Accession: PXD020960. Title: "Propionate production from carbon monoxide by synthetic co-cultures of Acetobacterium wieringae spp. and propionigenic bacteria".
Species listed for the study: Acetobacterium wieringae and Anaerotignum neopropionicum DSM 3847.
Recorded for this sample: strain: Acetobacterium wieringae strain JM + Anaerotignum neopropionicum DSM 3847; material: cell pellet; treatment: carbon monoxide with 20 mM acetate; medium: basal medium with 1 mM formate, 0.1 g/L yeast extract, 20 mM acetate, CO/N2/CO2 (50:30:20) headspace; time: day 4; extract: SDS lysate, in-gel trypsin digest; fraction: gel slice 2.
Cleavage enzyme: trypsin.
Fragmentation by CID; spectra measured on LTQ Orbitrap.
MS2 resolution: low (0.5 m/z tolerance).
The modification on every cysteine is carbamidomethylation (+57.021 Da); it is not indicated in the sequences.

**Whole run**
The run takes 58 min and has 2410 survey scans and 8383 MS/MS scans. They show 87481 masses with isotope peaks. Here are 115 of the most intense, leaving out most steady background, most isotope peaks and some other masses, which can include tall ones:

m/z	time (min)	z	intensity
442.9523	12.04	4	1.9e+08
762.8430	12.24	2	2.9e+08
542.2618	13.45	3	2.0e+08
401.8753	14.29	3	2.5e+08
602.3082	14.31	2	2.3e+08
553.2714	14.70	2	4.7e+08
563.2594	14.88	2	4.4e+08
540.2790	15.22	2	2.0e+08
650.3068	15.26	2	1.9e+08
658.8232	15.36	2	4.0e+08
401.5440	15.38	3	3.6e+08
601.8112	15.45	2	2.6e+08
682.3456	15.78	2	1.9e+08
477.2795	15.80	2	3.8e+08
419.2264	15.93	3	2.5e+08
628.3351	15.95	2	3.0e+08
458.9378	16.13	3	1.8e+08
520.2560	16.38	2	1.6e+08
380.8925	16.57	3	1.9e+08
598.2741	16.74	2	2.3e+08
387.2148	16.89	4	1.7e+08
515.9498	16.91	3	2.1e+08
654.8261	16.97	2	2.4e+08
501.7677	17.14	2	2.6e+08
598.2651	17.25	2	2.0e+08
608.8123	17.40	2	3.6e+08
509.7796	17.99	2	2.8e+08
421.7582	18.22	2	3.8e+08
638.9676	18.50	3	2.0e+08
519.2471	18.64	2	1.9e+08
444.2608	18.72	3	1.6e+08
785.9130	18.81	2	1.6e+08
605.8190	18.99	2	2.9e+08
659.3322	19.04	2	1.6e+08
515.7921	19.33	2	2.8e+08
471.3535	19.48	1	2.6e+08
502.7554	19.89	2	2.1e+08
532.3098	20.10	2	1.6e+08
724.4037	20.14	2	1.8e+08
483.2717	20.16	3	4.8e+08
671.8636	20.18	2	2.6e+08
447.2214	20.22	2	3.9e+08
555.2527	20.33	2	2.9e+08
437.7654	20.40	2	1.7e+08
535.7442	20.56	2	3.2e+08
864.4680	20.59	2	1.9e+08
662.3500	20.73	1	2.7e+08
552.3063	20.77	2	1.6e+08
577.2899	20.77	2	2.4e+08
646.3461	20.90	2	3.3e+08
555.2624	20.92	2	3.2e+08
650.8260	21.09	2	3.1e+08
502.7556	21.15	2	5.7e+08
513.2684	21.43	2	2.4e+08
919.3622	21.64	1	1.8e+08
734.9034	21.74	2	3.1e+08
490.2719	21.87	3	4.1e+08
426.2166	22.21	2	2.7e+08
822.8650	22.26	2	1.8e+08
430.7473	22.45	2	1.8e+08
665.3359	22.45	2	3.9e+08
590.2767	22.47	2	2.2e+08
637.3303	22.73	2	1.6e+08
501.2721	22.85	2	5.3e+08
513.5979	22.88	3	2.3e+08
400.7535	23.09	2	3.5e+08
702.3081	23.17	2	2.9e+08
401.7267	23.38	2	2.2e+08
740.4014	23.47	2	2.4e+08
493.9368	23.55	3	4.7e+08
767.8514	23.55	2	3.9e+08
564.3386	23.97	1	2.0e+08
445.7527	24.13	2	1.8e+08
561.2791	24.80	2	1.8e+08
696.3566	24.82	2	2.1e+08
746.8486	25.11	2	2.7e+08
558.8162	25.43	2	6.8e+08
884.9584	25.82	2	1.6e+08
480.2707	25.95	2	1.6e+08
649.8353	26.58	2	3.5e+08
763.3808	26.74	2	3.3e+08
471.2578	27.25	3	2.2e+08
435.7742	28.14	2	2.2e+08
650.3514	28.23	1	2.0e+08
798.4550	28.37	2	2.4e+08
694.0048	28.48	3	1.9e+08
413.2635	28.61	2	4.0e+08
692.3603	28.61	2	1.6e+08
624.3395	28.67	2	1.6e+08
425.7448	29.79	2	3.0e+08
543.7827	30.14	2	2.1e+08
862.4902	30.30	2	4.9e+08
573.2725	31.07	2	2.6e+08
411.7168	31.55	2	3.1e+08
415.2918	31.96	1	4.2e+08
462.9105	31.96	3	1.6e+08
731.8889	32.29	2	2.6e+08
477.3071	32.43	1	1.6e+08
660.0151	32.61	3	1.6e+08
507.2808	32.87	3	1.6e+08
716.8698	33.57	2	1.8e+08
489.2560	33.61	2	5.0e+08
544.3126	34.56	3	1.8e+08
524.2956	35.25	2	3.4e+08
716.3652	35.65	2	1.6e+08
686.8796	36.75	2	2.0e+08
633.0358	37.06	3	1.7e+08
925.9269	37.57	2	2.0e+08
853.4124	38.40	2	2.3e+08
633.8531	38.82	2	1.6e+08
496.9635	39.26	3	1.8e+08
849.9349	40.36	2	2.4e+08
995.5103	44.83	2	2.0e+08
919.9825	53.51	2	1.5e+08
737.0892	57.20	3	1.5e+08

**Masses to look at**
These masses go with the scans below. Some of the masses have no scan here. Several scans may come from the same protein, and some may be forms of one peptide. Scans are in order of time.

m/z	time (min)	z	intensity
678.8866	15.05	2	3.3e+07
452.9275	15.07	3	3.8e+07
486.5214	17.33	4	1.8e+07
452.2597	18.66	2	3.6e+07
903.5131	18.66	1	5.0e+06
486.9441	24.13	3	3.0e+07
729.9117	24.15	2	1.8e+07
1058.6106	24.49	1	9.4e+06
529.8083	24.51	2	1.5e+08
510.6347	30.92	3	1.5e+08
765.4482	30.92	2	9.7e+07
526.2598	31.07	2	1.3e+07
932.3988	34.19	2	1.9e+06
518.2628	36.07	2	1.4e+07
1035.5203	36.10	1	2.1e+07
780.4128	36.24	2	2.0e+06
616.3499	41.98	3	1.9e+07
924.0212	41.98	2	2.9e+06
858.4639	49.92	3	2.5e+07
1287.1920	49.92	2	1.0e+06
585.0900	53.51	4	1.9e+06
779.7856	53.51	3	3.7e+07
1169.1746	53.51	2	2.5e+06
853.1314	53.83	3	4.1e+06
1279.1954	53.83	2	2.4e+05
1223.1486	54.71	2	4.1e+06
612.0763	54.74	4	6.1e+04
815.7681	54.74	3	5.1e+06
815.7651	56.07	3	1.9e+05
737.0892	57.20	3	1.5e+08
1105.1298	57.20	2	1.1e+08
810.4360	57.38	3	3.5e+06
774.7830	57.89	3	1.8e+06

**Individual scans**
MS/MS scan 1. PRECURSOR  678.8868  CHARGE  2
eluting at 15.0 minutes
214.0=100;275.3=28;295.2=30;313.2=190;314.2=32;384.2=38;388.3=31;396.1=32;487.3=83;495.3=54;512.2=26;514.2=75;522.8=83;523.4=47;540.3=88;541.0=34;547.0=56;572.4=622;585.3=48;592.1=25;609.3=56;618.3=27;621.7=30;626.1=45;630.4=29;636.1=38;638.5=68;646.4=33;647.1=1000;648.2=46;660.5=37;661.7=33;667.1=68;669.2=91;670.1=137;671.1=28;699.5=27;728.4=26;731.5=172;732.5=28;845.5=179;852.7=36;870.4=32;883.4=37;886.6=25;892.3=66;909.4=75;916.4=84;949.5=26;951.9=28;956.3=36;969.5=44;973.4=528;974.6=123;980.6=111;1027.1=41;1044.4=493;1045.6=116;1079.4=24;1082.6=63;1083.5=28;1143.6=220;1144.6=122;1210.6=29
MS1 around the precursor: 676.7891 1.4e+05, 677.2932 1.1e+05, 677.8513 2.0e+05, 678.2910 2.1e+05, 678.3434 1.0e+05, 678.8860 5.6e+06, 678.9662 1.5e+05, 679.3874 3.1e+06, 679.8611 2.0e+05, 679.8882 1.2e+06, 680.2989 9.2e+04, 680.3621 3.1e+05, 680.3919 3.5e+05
Sequence: NVVAGANPM[+15.9949]VLKK
Confidence in the match: secure
Assigned peaks: 214.0: b2, 275.3: y2, 295.2: b3-18, 313.2: b3, 384.2: b4, 388.3: y3, 487.3: y4, 495.3: b6-17, 512.2: b6, 522.8: y10(2+), 572.4: y11(2+), 609.3: b7-17, 626.1: b7, 670.1: precursor-18(2+), 731.5: y6, 732.5: y6 isotope, 845.5: y7, 870.4: b9, 916.4: y8, 969.5: b10, 973.4: y9, 1044.4: y10, 1045.6: y10 isotope, 1082.6: b11, 1083.5: b11 isotope, 1143.6: y11, 1144.6: y11 isotope, 1210.6: b12

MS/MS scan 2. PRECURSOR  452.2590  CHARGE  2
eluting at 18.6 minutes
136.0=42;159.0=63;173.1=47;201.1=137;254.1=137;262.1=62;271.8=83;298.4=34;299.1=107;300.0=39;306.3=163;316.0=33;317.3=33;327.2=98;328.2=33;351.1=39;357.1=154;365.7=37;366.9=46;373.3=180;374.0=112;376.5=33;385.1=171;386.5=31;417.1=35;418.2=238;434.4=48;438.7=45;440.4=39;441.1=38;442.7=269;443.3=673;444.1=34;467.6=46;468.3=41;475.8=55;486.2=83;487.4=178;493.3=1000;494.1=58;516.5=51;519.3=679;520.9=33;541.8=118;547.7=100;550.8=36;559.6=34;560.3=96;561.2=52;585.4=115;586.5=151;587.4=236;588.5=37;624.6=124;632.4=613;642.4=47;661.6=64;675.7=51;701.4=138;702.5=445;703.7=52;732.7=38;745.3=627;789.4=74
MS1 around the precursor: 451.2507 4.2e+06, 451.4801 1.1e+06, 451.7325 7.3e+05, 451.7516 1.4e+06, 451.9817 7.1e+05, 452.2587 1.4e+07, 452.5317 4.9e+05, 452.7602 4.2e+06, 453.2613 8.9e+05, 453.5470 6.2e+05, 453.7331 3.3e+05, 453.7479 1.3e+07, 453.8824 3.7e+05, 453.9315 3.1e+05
Sequence: ASLITGVDK
Confidence in the match: secure
Assigned peaks: 159.0: b2, 254.1: b3-18, 262.1: y2, 373.3: y7(2+), 385.1: b4, 418.2: y4, 443.3: precursor-18(2+), 468.3: b5-18, 486.2: b5, 519.3: y5, 632.4: y6, 642.4: b7, 745.3: y7

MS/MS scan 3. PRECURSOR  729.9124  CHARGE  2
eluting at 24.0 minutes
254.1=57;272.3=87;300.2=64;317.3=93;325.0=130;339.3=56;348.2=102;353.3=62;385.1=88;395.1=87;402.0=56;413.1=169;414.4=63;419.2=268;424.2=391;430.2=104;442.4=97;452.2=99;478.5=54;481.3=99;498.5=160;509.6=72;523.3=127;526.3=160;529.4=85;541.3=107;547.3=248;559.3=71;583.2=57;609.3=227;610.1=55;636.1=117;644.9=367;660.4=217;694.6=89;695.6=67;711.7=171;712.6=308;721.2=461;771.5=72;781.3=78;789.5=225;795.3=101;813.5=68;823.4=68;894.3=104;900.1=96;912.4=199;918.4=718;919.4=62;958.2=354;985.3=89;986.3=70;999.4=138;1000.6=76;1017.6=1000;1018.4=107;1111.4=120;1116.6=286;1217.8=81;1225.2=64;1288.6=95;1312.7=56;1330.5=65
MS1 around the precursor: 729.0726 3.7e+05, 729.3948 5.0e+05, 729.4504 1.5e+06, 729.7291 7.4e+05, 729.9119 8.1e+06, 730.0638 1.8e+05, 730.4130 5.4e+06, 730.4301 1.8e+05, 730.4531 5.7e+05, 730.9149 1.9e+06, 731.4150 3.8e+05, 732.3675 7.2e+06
Sequence: AVATVVEELKANSK
Confidence in the match: secure
Assigned peaks: 348.2: y3, 419.2: y4, 424.2: b5-18, 509.6: y9(2+), 523.3: b6-18, 541.3: b6, 547.3: y5, 559.3: y10(2+), 609.3: y11(2+), 644.9: y12(2+), 660.4: y6, 694.6: y13(2+), 721.2: precursor-18(2+), 771.5: y7-18, 781.3: b8-18, 789.5: y7, 912.4: b9, 918.4: y8, 919.4: y8 isotope, 1017.6: y9, 1018.4: y9 isotope, 1116.6: y10, 1217.8: y11, 1288.6: y12, 1312.7: b13

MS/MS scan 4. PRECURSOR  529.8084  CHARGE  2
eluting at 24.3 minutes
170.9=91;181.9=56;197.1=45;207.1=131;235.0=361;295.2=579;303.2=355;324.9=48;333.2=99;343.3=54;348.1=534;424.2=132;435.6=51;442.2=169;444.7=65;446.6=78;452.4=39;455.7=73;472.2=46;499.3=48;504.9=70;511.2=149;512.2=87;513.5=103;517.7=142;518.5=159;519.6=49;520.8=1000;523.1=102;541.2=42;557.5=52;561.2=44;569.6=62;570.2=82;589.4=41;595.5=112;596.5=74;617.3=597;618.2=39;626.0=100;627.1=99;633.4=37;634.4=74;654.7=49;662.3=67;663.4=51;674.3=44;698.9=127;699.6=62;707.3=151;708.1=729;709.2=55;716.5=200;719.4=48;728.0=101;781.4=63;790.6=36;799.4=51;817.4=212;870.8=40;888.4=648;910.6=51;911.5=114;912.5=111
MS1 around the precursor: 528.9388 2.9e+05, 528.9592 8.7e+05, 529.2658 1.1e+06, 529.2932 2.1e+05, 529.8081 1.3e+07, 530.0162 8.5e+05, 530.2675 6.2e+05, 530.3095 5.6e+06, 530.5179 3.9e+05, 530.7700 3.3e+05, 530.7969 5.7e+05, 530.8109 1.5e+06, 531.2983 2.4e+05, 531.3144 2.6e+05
Relative to scan 3, the neutral mass is about 400.21 Da lighter. Recurring here: that scan's b6. Moved by the same mass: that scan's y8 to 518.5 (y4 here), y9 to 617.3 (y5 here), y10 to 716.5 (y6 here), y11 to 817.4 (y7 here), y12 to 888.4 (y8 here).
Sequence: AVATVVEELK
Confidence in the match: secure
Assigned peaks: 170.9: b2, 343.3: b4, 424.2: b5-18, 442.2: b5, 444.7: y8(2+), 518.5: y4, 519.6: y4 isotope, 520.8: precursor-18(2+), 541.2: b6, 617.3: y5, 618.2: y5 isotope, 716.5: y6, 781.4: b8-18, 817.4: y7, 888.4: y8

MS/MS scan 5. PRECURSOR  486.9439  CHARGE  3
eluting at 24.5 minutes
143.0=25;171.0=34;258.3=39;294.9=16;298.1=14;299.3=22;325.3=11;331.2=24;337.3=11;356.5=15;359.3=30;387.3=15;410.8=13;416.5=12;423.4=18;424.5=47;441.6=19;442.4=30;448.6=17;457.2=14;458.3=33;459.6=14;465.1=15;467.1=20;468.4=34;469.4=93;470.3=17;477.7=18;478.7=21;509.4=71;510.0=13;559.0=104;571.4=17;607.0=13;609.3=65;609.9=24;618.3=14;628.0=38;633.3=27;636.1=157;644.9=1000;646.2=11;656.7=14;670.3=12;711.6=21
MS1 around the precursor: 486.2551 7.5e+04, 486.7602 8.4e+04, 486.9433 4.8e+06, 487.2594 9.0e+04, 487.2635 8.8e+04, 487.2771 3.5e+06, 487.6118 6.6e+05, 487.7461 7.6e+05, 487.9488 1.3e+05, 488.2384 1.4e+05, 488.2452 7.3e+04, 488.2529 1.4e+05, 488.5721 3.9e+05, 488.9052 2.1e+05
Same neutral mass as scan 3, at another charge. Shared peaks include scan 3's y9(2+), y10(2+), y11(2+) and y12(2+).
Sequence: AVATVVEELKANSK
Confidence in the match: secure
Assigned peaks: 143.0: a2, 171.0: b2, 442.4: b5, 509.4: y9(2+), 559.0: y10(2+), 609.3: y11(2+), 636.1: y12-18(2+), 644.9: y12(2+)

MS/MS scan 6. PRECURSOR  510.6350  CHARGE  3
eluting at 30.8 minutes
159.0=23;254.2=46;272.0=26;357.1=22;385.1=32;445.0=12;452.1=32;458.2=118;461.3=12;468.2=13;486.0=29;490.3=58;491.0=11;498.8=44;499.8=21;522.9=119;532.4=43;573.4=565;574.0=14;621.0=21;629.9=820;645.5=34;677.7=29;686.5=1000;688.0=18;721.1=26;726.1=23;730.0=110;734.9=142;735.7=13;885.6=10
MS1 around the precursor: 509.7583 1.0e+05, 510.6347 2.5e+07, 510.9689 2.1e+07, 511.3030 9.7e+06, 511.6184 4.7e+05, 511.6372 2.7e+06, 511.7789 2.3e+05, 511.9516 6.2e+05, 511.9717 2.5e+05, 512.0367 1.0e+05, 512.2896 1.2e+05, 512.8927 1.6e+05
Compared with scan 2, the neutral mass is about 626.38 Da heavier. Shared peaks include that scan's b2 and b4. Moved by the same mass, divided by the ion's charge: that scan's y7(2+) to 686.5 (y13(2+) here).
Sequence: ASLITGVDKLANTVK
Confidence in the match: secure
Assigned peaks: 159.0: b2, 254.2: b3-18, 272.0: b3, 357.1: a4, 385.1: b4, 458.2: y13(3+) or a5, 522.9: y10(2+), 532.4: y5, 573.4: y11(2+), 621.0: y12-18(2+), 629.9: y12(2+), 645.5: y6, 686.5: y13(2+), 721.1: y14-18(2+), 730.0: y14(2+)

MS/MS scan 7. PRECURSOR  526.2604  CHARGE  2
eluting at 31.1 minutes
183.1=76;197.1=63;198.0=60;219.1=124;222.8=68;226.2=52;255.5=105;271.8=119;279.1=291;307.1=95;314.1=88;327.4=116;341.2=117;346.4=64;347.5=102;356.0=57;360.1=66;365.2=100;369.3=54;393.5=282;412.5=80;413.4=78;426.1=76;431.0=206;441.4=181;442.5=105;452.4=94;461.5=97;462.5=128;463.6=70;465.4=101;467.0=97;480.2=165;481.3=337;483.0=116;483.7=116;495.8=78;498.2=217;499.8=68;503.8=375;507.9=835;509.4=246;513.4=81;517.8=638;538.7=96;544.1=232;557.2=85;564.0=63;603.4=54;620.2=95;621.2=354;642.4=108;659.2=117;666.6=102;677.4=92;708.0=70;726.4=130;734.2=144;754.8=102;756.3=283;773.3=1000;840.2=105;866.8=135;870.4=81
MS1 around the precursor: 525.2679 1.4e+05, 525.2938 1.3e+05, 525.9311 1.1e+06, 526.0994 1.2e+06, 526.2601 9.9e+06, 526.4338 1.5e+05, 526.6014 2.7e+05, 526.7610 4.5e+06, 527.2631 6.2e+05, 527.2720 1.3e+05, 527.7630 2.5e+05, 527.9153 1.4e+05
Sequence: M[+15.9949]VAILDNPY
Confidence in the match: secure
Assigned peaks: 219.1: a2, 279.1: y2, 431.0: b4, 507.9: y4, 544.1: b5, 603.4: y5-18, 621.2: y5, 659.2: b6, 734.2: y6, 756.3: b7-17, 773.3: b7, 870.4: b8

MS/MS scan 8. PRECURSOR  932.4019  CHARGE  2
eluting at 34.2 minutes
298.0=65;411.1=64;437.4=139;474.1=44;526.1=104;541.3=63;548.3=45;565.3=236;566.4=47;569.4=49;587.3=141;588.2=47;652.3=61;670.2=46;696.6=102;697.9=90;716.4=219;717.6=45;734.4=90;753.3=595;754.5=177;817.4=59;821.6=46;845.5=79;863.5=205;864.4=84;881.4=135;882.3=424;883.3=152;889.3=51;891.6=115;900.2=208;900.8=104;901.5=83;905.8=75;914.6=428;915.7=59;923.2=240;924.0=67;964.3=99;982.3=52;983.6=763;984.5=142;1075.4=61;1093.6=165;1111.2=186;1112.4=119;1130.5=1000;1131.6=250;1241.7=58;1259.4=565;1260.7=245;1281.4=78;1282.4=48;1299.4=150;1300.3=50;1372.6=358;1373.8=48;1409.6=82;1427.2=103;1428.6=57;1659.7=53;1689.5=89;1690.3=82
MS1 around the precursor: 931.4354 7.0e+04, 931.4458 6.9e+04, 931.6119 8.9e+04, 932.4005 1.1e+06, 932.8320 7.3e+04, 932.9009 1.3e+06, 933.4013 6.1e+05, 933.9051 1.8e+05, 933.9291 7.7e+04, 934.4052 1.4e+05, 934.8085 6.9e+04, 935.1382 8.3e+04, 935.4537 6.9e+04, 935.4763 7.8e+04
Sequence: GM[+15.9949]GTELEFTEGMQFDR
Confidence in the match: secure
Assigned peaks: 474.1: b5-18, 548.3: y4-17, 565.3: y4, 566.4: y4 isotope, 587.3: b6-18, 716.4: b7-18, 717.6: b7-18 isotope, 734.4: b7, 753.3: y6, 754.5: y6 isotope, 863.5: b8-18, 881.4: b8, 882.3: y7, 883.3: y7 isotope, 923.2: precursor-18(2+), 964.3: b9-18, 982.3: b9, 983.6: y8, 984.5: y8 isotope, 1093.6: b10-18, 1112.4: y9-18, 1130.5: y9, 1131.6: y9 isotope, 1241.7: y10-18, 1259.4: y10, 1281.4: b12-18, 1282.4: b12-18 isotope, 1299.4: b12, 1300.3: b12 isotope, 1372.6: y11, 1409.6: b13-18, 1659.7: y14

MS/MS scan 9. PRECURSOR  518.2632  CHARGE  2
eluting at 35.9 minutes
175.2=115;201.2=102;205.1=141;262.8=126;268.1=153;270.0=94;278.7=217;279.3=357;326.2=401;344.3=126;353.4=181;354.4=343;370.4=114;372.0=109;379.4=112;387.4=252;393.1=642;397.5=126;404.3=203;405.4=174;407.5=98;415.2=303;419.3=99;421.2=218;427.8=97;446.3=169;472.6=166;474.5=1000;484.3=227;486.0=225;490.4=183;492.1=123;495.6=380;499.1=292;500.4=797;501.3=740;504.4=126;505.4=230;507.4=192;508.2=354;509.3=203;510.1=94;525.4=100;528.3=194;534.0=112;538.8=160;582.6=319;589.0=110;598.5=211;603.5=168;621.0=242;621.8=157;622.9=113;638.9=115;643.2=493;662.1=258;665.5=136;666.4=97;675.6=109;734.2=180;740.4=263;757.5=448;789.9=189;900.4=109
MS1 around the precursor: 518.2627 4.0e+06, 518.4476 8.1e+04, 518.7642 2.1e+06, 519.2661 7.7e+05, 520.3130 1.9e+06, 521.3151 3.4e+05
Against scan 7, this peptide measures about 15.99 Da lighter. The peaks in common include scan 7's y2, y4 and y6. Moved by the same mass: that scan's b4 to 415.2, b5 to 528.3, b6 to 643.2, b7 to 757.5.
Sequence: MVAILDNPY
Confidence in the match: secure
Assigned peaks: 279.3: y2, 393.1: y3, 415.2: b4, 508.2: y4, 528.3: b5, 643.2: b6, 734.2: y6, 740.4: b7-17, 757.5: b7

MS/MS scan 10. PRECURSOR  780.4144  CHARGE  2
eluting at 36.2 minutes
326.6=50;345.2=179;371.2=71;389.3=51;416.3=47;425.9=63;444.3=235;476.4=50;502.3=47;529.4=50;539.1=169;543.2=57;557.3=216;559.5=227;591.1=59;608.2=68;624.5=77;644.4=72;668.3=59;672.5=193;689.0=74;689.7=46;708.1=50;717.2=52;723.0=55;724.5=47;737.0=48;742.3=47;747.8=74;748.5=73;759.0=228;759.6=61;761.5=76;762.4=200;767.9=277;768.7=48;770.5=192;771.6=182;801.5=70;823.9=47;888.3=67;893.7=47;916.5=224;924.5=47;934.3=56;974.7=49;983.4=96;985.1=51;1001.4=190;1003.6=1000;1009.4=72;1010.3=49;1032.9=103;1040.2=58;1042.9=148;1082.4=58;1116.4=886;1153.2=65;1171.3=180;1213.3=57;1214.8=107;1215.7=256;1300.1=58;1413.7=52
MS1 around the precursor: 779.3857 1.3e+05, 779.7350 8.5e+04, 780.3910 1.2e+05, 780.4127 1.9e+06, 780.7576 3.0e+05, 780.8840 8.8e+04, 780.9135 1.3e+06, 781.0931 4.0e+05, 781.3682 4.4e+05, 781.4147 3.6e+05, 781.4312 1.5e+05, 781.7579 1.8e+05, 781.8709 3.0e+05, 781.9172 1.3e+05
Sequence: TGGEVISDELGLELK
Confidence in the match: secure
Assigned peaks: 345.2: b4, 371.2: y3-18, 389.3: y3, 416.3: a5, 444.3: b5, 502.3: y4, 529.4: a6, 539.1: b6-18, 557.3: b6, 559.5: y5, 644.4: b7, 672.5: y6, 801.5: y7, 888.3: b9, 916.5: y8, 983.4: b10-18, 1001.4: b10, 1003.6: y9, 1116.4: y10, 1215.7: y11, 1413.7: b14

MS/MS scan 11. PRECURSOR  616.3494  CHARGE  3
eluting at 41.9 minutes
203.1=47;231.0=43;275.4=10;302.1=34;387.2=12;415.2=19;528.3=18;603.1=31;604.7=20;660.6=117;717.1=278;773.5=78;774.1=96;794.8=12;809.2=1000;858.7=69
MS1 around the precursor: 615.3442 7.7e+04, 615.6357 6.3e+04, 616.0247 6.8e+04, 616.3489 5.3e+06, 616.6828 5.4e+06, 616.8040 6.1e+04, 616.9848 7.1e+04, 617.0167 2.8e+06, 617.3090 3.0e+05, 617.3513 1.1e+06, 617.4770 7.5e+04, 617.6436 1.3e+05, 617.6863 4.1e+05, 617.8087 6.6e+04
Sequence: MVAILDNPYILITDKK
Confidence in the match: secure
Assigned peaks: 203.1: a2, 231.0: b2, 302.1: b3, 415.2: b4, 528.3: b5, 603.1: y10(2+), 660.6: y11(2+), 717.1: y12(2+), 773.5: y13(2+), 809.2: y14(2+), 858.7: y15(2+)

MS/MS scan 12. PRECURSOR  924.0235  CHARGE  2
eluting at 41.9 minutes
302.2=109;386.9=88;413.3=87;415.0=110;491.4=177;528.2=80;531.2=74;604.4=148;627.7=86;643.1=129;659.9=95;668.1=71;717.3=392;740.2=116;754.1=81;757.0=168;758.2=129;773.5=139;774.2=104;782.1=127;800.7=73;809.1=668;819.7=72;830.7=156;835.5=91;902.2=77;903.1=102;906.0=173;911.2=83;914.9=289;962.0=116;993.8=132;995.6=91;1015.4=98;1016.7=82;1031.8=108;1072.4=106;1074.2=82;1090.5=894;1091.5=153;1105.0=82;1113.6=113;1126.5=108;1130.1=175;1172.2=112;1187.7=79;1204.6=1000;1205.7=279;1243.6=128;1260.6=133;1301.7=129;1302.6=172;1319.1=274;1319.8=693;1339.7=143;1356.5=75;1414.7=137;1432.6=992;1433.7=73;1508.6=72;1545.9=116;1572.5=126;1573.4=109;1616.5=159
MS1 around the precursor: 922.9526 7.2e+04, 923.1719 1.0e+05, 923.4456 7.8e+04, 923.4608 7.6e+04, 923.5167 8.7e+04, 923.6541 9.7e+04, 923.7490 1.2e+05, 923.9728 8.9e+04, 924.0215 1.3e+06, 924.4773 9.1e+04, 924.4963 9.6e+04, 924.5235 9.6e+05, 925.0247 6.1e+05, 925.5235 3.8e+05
Same neutral mass as scan 11, in a different charge state and at about the same time. The peaks in common include scan 11's b3, b4, b5, y13(2+) and y14(2+).
Sequence: MVAILDNPYILITDKK
Confidence in the match: secure
Assigned peaks: 302.2: b3, 415.0: b4, 491.4: y4, 528.2: b5, 604.4: y5, 643.1: b6, 717.3: y6, 740.2: b7-17, 757.0: b7, 773.5: y13(2+), 809.1: y14(2+), 914.9: precursor-18(2+), 1072.4: y9-18, 1090.5: y9, 1091.5: y9 isotope, 1113.6: b10-17, 1187.7: y10-17, 1204.6: y10, 1205.7: y10 isotope, 1243.6: b11, 1302.6: y11-17, 1319.8: y11, 1339.7: b12-17, 1356.5: b12, 1414.7: y12-18, 1432.6: y12, 1433.7: y12 isotope, 1545.9: y13

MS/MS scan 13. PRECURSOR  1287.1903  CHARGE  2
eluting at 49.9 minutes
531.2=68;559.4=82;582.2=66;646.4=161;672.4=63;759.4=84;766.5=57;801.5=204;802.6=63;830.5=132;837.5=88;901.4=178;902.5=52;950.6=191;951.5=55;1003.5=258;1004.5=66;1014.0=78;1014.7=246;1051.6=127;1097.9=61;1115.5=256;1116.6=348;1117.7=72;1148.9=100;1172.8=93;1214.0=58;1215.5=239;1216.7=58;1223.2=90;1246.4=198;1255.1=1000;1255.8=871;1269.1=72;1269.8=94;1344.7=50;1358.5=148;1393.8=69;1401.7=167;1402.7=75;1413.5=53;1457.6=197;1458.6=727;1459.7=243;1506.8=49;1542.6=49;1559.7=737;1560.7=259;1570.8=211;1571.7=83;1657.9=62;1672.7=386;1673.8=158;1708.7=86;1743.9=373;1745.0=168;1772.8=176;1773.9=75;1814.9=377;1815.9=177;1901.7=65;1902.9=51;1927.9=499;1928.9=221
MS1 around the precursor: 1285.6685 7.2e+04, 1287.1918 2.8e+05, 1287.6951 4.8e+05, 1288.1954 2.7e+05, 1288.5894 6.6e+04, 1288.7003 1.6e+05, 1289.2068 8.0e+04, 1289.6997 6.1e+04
Against scan 10, the neutral mass is about 1013.55 Da heavier. The peaks in common include scan 10's y5, y6, y7, y9, y10 and y11. Shifted by that mass: scan 10's b4 to 1358.5 (b14 here), b5 to 1457.6 (b15 here), b6 to 1570.8 (b16 here), b7 to 1657.9 (b17 here), b9 to 1901.7 (b19 here).
Sequence: KAM[+15.9949]LADIAALTGGEVISDELGLELK
Confidence in the match: secure
Assigned peaks: 531.2: b5, 559.4: y5, 646.4: b6, 672.4: y6, 759.4: b7, 801.5: y7, 802.6: y7 isotope, 830.5: b8, 901.4: b9, 902.5: b9 isotope, 1003.5: y9, 1004.5: y9 isotope, 1115.5: b11, 1116.6: y10, 1117.7: y10 isotope, 1215.5: y11, 1216.7: y11 isotope, 1223.2: y24(2+), 1344.7: y12, 1358.5: b14, 1401.7: y13, 1402.7: y13 isotope, 1457.6: b15, 1458.6: y14, 1459.7: y14 isotope, 1559.7: y15, 1560.7: y15 isotope, 1570.8: b16, 1571.7: b16 isotope, 1657.9: b17, 1672.7: y16, 1673.8: y16 isotope, 1743.9: y17, 1745.0: y17 isotope, 1772.8: b18, 1773.9: b18 isotope, 1814.9: y18, 1815.9: y18 isotope, 1901.7: b19, 1902.9: b19 isotope, 1927.9: y19, 1928.9: y19 isotope

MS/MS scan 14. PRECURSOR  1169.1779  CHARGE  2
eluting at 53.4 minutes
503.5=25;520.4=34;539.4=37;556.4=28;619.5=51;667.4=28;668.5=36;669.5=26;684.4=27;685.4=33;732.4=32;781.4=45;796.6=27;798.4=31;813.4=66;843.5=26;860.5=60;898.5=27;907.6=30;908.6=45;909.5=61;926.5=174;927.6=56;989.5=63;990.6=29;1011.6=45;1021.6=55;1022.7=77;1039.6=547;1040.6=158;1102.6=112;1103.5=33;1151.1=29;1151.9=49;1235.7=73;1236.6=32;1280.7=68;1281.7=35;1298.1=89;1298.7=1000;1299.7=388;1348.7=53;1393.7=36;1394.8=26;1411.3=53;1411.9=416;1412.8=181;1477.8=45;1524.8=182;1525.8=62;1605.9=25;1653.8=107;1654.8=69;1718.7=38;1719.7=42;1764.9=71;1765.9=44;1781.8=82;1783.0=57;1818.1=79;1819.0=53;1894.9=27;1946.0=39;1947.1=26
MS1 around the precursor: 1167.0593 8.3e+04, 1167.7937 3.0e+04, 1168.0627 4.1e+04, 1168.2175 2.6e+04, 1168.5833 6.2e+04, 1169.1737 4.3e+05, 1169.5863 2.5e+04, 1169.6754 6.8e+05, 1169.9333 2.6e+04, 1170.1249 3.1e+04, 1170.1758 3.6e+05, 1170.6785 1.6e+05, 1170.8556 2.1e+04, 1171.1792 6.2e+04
Sequence: KISNIQEILPVLEQIVQTGSK
Confidence in the match: secure
Assigned peaks: 520.4: y5, 539.4: b5-17, 556.4: b5, 667.4: b6-17, 684.4: b6, 732.4: y7, 813.4: b7, 843.5: y8-17, 860.5: y8, 898.5: a8, 908.6: b8-18, 909.5: b8-17, 926.5: b8, 927.6: b8 isotope, 989.5: y9, 990.6: y9 isotope, 1011.6: a9, 1021.6: b9-18, 1039.6: b9, 1040.6: b9 isotope, 1102.6: y10, 1103.5: y10 isotope, 1235.7: b11, 1236.6: b11 isotope, 1280.7: y12-18, 1298.7: y12, 1299.7: y12 isotope, 1348.7: b12, 1411.9: y13, 1412.8: y13 isotope, 1477.8: b13, 1524.8: y14, 1525.8: y14 isotope, 1605.9: b14, 1653.8: y15, 1654.8: y15 isotope, 1764.9: y16-17, 1765.9: y16-17 isotope, 1781.8: y16, 1783.0: y16 isotope, 1818.1: b16, 1819.0: b16 isotope, 1946.0: b17, 1947.1: b17 isotope

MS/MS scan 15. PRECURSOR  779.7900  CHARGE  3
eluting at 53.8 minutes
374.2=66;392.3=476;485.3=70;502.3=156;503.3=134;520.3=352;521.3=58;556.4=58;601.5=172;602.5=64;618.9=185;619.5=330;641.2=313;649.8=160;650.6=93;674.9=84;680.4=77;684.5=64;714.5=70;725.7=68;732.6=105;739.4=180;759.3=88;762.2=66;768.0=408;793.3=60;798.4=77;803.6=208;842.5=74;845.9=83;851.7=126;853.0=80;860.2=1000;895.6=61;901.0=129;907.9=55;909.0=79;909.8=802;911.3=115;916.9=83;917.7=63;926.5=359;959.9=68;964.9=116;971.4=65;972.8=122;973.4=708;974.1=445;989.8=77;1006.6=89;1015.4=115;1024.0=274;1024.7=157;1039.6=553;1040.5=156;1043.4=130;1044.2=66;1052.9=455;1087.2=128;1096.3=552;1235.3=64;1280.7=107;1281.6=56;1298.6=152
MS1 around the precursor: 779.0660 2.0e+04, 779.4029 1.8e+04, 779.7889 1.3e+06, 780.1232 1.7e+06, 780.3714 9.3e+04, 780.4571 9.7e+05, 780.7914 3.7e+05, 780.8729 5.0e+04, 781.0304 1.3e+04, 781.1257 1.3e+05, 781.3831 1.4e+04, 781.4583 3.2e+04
The same neutral mass as scan 14, in a different charge state and at about the same time. The peaks in common include that scan's b5, b6, b8, b9, y5, y7 and y12.
Sequence: KISNIQEILPVLEQIVQTGSK
Confidence in the match: secure
Assigned peaks: 374.2: y4-18, 392.3: y4, 502.3: y5-18, 520.3: y5, 521.3: y5 isotope, 556.4: b5, 601.5: y11(2+), 619.5: y6, 649.8: y12(2+), 674.9: b12(2+), 684.5: b6, 714.5: y7-18, 732.6: y7, 739.4: b13(2+), 803.6: b14(2+), 842.5: y8-18, 860.2: b15(2+) or y8, 909.8: b16(2+), 926.5: b8, 971.4: y9-18, 973.4: b17(2+), 1024.0: b18(2+), 1039.6: b9, 1040.5: b9 isotope, 1052.9: b19(2+), 1087.2: b20-18(2+), 1096.3: b20(2+), 1280.7: y12-18, 1281.6: y12-18 isotope, 1298.6: y12

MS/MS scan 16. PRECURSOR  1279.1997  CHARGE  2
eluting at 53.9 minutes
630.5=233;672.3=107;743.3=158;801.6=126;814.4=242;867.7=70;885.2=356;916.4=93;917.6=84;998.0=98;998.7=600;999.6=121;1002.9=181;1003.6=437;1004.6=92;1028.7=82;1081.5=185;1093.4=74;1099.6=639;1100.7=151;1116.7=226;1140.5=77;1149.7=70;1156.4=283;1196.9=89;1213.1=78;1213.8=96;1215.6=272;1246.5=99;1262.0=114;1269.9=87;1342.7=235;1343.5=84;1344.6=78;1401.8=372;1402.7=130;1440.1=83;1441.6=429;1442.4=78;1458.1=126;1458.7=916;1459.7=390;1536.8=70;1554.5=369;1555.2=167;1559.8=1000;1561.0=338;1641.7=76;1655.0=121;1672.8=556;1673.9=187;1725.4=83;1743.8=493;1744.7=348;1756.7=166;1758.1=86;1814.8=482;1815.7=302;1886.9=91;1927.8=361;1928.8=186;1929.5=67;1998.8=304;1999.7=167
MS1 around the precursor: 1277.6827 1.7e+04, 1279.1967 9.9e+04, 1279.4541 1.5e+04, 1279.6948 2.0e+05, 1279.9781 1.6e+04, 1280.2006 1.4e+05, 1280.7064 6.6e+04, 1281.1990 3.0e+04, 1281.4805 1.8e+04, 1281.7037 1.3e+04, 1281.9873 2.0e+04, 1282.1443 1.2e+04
Compared with scan 13, the neutral mass is about 15.98 Da lighter. Recurring here: scan 13's y11, y13, y14, y15, y16, y17, y18 and y19. Shifted by that mass: that scan's b6 to 630.5, b7 to 743.3, b8 to 814.4, b9 to 885.2, b11 to 1099.6.
Sequence: KAMLADIAALTGGEVISDELGLELK
Confidence in the match: secure
Assigned peaks: 630.5: b6, 672.3: y6, 743.3: b7, 801.6: y7, 814.4: b8, 885.2: b9, 916.4: y8, 998.7: b10, 999.6: b10 isotope, 1003.6: y9, 1004.6: y9 isotope, 1028.7: b21(2+), 1081.5: b11-18, 1099.6: b11, 1100.7: b11 isotope, 1116.7: y10, 1140.5: b23-18(2+), 1149.7: b23(2+), 1156.4: b12, 1213.8: b13, 1215.6: y11, 1342.7: b14, 1343.5: b14 isotope, 1401.8: y13, 1402.7: y13 isotope, 1441.6: b15, 1442.4: b15 isotope, 1458.7: y14, 1459.7: y14 isotope, 1536.8: b16-18, 1559.8: y15, 1561.0: y15 isotope, 1641.7: b17, 1672.8: y16, 1673.9: y16 isotope, 1743.8: y17, 1744.7: y17 isotope, 1756.7: b18, 1814.8: y18, 1815.7: y18 isotope, 1927.8: y19, 1928.8: y19 isotope, 1998.8: b20, 1999.7: b20 isotope

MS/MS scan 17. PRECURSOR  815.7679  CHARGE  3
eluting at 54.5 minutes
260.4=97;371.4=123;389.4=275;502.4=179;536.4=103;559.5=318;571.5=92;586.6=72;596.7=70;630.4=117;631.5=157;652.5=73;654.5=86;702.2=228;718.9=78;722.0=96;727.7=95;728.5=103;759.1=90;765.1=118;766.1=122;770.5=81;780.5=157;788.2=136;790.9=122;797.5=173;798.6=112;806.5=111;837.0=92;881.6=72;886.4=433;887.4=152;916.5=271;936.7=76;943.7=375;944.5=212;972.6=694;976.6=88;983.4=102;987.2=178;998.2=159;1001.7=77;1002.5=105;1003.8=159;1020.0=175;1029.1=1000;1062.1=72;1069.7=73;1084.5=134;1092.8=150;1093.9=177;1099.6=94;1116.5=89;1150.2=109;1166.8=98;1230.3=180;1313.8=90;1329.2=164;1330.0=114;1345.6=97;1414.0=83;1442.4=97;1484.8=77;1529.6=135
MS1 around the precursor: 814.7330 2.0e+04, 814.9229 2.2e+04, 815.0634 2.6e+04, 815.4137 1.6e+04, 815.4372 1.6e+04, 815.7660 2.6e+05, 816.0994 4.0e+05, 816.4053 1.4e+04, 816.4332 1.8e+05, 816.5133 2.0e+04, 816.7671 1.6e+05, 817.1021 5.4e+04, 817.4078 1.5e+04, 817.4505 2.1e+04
Against scan 13, the neutral mass is about 128.08 Da lighter. Recurring here: that scan's y5 and y10. Shifted by that mass: scan 13's b8 to 702.2 (b7 here), b14 to 1230.3 (b13 here), b17 to 1529.6 (b16 here).
Sequence: AM[+15.9949]LADIAALTGGEVISDELGLELK
Confidence in the match: secure
Assigned peaks: 260.4: y2, 389.4: y3, 502.4: y4 or y9(2+), 559.5: y5, 702.2: b7, 722.0: b15(2+), 780.5: y15(2+), 837.0: y16(2+), 886.4: b9, 916.5: y8, 943.7: b19(2+), 972.6: b20(2+), 1020.0: b21-18(2+), 1029.1: b21(2+), 1084.5: b22-18(2+), 1093.9: b22(2+), 1099.6: y10-17, 1116.5: y10, 1150.2: b23(2+), 1230.3: b13, 1529.6: b16

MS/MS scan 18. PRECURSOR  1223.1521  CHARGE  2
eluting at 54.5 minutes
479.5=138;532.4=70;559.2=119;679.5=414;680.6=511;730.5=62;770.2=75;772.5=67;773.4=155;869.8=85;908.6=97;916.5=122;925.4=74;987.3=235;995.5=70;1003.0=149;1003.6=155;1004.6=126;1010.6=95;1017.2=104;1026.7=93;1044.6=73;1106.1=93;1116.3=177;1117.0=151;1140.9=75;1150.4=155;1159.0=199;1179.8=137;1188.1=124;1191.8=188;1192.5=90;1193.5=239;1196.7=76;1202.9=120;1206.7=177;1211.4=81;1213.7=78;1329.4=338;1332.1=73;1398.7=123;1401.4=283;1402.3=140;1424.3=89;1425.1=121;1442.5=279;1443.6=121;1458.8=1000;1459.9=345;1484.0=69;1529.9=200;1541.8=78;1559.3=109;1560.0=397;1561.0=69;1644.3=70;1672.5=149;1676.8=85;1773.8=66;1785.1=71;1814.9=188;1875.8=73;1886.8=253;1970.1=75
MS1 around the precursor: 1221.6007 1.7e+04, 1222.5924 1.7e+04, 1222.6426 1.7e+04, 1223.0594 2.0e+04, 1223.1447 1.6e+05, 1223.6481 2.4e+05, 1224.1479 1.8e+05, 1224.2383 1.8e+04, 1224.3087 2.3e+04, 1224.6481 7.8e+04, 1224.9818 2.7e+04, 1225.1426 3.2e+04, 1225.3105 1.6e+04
The same neutral mass as scan 17, in a different charge state and at about the same time. Shared peaks include that scan's b16, y5, y8 and y10.
Sequence: AM[+15.9949]LADIAALTGGEVISDELGLELK
Confidence in the match: secure
Assigned peaks: 559.2: y5, 773.4: b8, 916.5: y8, 987.3: b10, 1044.6: b11, 1116.3: y10, 1329.4: b14, 1401.4: y13, 1402.3: y13 isotope, 1442.5: b15, 1443.6: b15 isotope, 1458.8: y14, 1459.9: y14 isotope, 1529.9: b16, 1541.8: y15-18, 1560.0: y15, 1561.0: y15 isotope, 1773.8: b18, 1814.9: y18, 1886.8: b19

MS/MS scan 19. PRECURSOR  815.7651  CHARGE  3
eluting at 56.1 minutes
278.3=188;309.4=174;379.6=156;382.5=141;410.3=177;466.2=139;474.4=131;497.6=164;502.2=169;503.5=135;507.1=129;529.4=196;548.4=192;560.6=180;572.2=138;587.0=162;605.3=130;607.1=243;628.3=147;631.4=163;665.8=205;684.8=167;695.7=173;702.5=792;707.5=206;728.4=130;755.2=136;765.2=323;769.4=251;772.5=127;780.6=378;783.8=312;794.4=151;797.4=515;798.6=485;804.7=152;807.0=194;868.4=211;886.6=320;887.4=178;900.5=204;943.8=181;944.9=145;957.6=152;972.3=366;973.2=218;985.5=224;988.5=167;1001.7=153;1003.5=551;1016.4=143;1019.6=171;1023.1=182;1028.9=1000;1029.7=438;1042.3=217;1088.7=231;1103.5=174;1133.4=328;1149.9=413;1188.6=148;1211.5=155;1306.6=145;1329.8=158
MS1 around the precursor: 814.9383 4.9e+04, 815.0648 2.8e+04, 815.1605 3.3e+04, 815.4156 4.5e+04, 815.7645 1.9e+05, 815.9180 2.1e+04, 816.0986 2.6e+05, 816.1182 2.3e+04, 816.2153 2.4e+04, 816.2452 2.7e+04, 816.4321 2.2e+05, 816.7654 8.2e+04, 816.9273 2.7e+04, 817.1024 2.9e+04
Same precursor as scan 17, but 2 min later. The peaks in common include that scan's b7, b9, b20(2+), b21(2+) and y15(2+).
Sequence: AM[+15.9949]LADIAALTGGEVISDELGLELK
Confidence in the match: probable
Assigned peaks: 607.1: b13-18(2+), 631.4: b6, 665.8: b14(2+), 702.5: b7, 780.6: y15(2+), 886.6: b9, 887.4: b9 isotope, 972.3: b20(2+), 1003.5: y9, 1028.9: b21(2+), 1329.8: b14

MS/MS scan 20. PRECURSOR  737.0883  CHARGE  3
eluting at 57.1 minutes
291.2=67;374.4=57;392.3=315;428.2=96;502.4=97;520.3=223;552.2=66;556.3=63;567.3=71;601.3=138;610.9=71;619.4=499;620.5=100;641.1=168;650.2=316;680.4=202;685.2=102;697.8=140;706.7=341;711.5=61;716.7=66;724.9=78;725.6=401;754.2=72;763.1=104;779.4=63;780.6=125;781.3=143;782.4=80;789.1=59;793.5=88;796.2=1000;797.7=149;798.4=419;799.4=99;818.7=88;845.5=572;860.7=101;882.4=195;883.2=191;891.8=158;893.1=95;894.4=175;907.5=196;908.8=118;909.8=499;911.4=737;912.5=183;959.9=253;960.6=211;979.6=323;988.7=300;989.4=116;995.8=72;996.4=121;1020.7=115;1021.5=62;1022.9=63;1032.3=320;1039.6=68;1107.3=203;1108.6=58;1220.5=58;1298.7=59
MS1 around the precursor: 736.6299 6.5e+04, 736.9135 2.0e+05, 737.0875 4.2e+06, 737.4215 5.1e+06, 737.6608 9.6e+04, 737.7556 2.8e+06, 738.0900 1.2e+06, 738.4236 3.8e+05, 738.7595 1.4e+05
Against scan 14, this peptide measures about 128.10 Da lighter. Shared peaks include that scan's y5, y8, y9 and y12. Shifted by that mass: scan 14's b5 to 428.2 (b4 here), b6 to 556.3 (b5 here), b7 to 685.2 (b6 here), b8 to 798.4 (b7 here), b9 to 911.4 (b8 here).
Sequence: ISNIQEILPVLEQIVQTGSK
Confidence in the match: secure
Assigned peaks: 291.2: y3, 392.3: y4, 428.2: b4, 520.3: y5, 556.3: b5, 601.3: y11(2+) or y6-18, 610.9: b11(2+), 619.4: y6, 620.5: y6 isotope, 650.2: y12(2+), 685.2: b6, 706.7: y13(2+), 754.2: y14-18(2+), 763.1: y14(2+), 780.6: b7-18, 781.3: b7-17, 782.4: b7-17 isotope, 796.2: b14(2+), 798.4: b7, 799.4: b7 isotope, 818.7: y15-18(2+), 845.5: b15(2+), 860.7: y8, 891.8: y16(2+), 894.4: b8-17, 909.8: b16(2+), 911.4: b8, 912.5: b8 isotope, 959.9: b17(2+), 979.6: b18-18(2+), 988.7: b18(2+), 989.4: y9, 1032.3: b19(2+), 1039.6: y19-18(2+), 1220.5: b11, 1298.7: y12

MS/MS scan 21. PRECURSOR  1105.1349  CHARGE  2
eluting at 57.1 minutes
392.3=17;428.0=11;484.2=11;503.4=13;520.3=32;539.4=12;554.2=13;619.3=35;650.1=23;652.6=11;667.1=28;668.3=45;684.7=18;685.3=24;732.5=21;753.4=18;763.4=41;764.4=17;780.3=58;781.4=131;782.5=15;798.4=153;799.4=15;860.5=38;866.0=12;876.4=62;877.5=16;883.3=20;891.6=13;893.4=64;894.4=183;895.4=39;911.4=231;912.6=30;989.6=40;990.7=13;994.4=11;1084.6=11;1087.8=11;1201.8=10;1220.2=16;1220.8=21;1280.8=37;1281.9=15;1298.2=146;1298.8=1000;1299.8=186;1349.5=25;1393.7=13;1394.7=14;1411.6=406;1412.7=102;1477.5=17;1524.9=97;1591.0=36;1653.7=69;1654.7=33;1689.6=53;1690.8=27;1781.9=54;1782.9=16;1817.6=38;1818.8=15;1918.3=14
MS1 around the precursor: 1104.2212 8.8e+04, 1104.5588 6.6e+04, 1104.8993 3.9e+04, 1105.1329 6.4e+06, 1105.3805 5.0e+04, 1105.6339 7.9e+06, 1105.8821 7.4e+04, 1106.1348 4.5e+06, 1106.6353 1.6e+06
Same neutral mass as scan 20, in a different charge state and at about the same time. Recurring here: scan 20's b8, b11, y5, y6, y8, y9, y12 and y12(2+).
Sequence: ISNIQEILPVLEQIVQTGSK
Confidence in the match: probable
Assigned peaks: 520.3: y5, 619.3: y6, 650.1: y12(2+), 668.3: b6-17, 685.3: b6, 732.5: y7, 780.3: b7-18, 781.4: b7-17, 782.5: b7-17 isotope, 798.4: b7, 799.4: b7 isotope, 860.5: y8, 893.4: b8-18, 894.4: b8-17, 895.4: b8-17 isotope, 911.4: b8, 912.6: b8 isotope, 989.6: y9, 1220.8: b11, 1280.8: y12-18, 1281.9: y12-18 isotope, 1298.8: y12, 1299.8: y12 isotope, 1411.6: y13, 1412.7: y13 isotope, 1524.9: y14, 1591.0: b14, 1781.9: y16, 1782.9: y16 isotope

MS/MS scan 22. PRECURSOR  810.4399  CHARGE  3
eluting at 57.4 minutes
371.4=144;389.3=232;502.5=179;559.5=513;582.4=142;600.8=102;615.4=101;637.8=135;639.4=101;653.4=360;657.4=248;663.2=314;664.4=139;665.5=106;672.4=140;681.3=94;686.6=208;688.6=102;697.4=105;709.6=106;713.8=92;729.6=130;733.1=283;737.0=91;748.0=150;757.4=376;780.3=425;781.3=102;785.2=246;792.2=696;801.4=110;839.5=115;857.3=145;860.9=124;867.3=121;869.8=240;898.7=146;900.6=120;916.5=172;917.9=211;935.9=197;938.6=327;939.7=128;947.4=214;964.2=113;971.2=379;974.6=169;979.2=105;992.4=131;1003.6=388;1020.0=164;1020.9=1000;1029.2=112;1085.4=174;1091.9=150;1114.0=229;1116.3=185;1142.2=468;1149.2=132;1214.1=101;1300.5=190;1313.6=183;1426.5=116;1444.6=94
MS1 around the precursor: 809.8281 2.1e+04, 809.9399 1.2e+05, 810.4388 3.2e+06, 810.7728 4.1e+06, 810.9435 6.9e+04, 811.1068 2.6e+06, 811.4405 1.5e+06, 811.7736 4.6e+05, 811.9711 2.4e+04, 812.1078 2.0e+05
Against scan 19, this peptide measures about 15.98 Da lighter. The peaks in common include scan 19's y9 and y15(2+). Shifted by that mass, divided by the ion's charge: scan 19's b6 to 615.4, b14 to 1313.6, b14(2+) to 657.4, b21(2+) to 1020.9.
Sequence: AMLADIAALTGGEVISDELGLELK
Confidence in the match: probable
Assigned peaks: 389.3: y3, 502.5: y4 or y9(2+), 559.5: y5, 615.4: b6, 657.4: b14(2+), 672.4: y6, 757.4: b8 or b16(2+), 780.3: y15(2+), 801.4: y7, 916.5: y8, 935.9: b19(2+), 1003.6: y9, 1020.9: b21(2+), 1142.2: b23(2+), 1313.6: b14

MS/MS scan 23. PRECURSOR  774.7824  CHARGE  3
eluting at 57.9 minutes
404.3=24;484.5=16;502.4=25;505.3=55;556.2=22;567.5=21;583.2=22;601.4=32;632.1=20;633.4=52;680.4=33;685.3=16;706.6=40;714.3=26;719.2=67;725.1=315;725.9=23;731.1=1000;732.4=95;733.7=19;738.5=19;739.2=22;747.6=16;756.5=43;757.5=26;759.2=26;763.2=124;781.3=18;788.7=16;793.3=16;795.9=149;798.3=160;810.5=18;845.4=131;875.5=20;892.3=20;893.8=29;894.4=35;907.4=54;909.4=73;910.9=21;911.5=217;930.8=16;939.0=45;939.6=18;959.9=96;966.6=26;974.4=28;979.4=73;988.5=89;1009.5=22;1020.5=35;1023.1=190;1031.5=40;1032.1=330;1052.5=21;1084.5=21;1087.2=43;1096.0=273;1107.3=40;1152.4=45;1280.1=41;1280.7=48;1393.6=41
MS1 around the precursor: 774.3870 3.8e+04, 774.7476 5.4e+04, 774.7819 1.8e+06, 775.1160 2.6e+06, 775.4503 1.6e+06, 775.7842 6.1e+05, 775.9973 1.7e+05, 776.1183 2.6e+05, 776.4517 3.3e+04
Relative to scan 21, this peptide measures about 113.07 Da heavier. The peaks in common include scan 21's b6, b7 and b8. Shifted by that mass, divided by the ion's charge: that scan's y5 to 633.4 (y6 here), y6 to 732.4 (y7 here), y12(2+) to 706.6 (y13(2+) here).
Sequence: ISNIQEILPVLEQIVQTGSKL
Confidence in the match: secure
Assigned peaks: 404.3: y4, 505.3: y5, 556.2: b5, 633.4: y6, 685.3: b6, 706.6: y13(2+), 714.3: y7-18, 732.4: y7, 763.2: y14(2+), 795.9: b14(2+), 798.3: b7, 845.4: y8 or b15(2+), 894.4: b8-17, 911.5: b8, 959.9: b17(2+), 988.5: b18(2+), 1023.1: b19-18(2+), 1032.1: b19(2+), 1096.0: b20(2+) or y20-18(2+)

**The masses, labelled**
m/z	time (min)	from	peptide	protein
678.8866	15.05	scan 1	NVVAGANPM[+15.9949]VLKK	groL
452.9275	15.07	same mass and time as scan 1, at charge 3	NVVAGANPM[+15.9949]VLKK	groL
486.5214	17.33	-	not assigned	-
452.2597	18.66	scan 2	ASLITGVDK	groL
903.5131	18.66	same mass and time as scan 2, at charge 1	ASLITGVDK	groL
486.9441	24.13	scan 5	AVATVVEELKANSK	groL
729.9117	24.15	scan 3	AVATVVEELKANSK	groL
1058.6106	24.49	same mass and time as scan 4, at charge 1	AVATVVEELK	groL
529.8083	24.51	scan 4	AVATVVEELK	groL
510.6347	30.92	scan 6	ASLITGVDKLANTVK	groL
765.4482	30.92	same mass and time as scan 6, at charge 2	ASLITGVDKLANTVK	groL
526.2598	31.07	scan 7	M[+15.9949]VAILDNPY	groL
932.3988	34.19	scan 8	GM[+15.9949]GTELEFTEGMQFDR	groL
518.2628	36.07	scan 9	MVAILDNPY	groL
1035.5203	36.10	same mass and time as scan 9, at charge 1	MVAILDNPY	groL
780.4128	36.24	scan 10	TGGEVISDELGLELK	groL
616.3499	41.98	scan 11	MVAILDNPYILITDKK	groL
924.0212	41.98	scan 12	MVAILDNPYILITDKK	groL
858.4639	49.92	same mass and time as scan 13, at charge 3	KAM[+15.9949]LADIAALTGGEVISDELGLELK	groL
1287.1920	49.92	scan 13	KAM[+15.9949]LADIAALTGGEVISDELGLELK	groL
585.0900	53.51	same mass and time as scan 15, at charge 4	KISNIQEILPVLEQIVQTGSK	groL
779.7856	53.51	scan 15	KISNIQEILPVLEQIVQTGSK	groL
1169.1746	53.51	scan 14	KISNIQEILPVLEQIVQTGSK	groL
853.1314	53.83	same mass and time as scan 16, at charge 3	KAMLADIAALTGGEVISDELGLELK	groL
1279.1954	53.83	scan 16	KAMLADIAALTGGEVISDELGLELK	groL
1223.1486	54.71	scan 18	AM[+15.9949]LADIAALTGGEVISDELGLELK	groL
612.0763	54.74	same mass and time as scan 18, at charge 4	AM[+15.9949]LADIAALTGGEVISDELGLELK	groL
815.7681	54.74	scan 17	AM[+15.9949]LADIAALTGGEVISDELGLELK	groL
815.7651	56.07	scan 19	AM[+15.9949]LADIAALTGGEVISDELGLELK	groL
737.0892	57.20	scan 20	ISNIQEILPVLEQIVQTGSK	groL
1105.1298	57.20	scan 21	ISNIQEILPVLEQIVQTGSK	groL
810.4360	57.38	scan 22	AMLADIAALTGGEVISDELGLELK	groL
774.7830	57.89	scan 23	ISNIQEILPVLEQIVQTGSKL	groL

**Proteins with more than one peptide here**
- Scans 1, 2, 3, 4, 5, 6, 7, 8, 9, 10, 11, 12, 13, 14, 15, 16, 17, 18, 19, 20, 21, 22 and 23: 14 peptides of Chaperonin GroEL (groL, A0A1F2PEH1). These scans cover residues 13-27, 105-117, 122-135, 180-195, 209-245 and 284-308 of its 543 residues.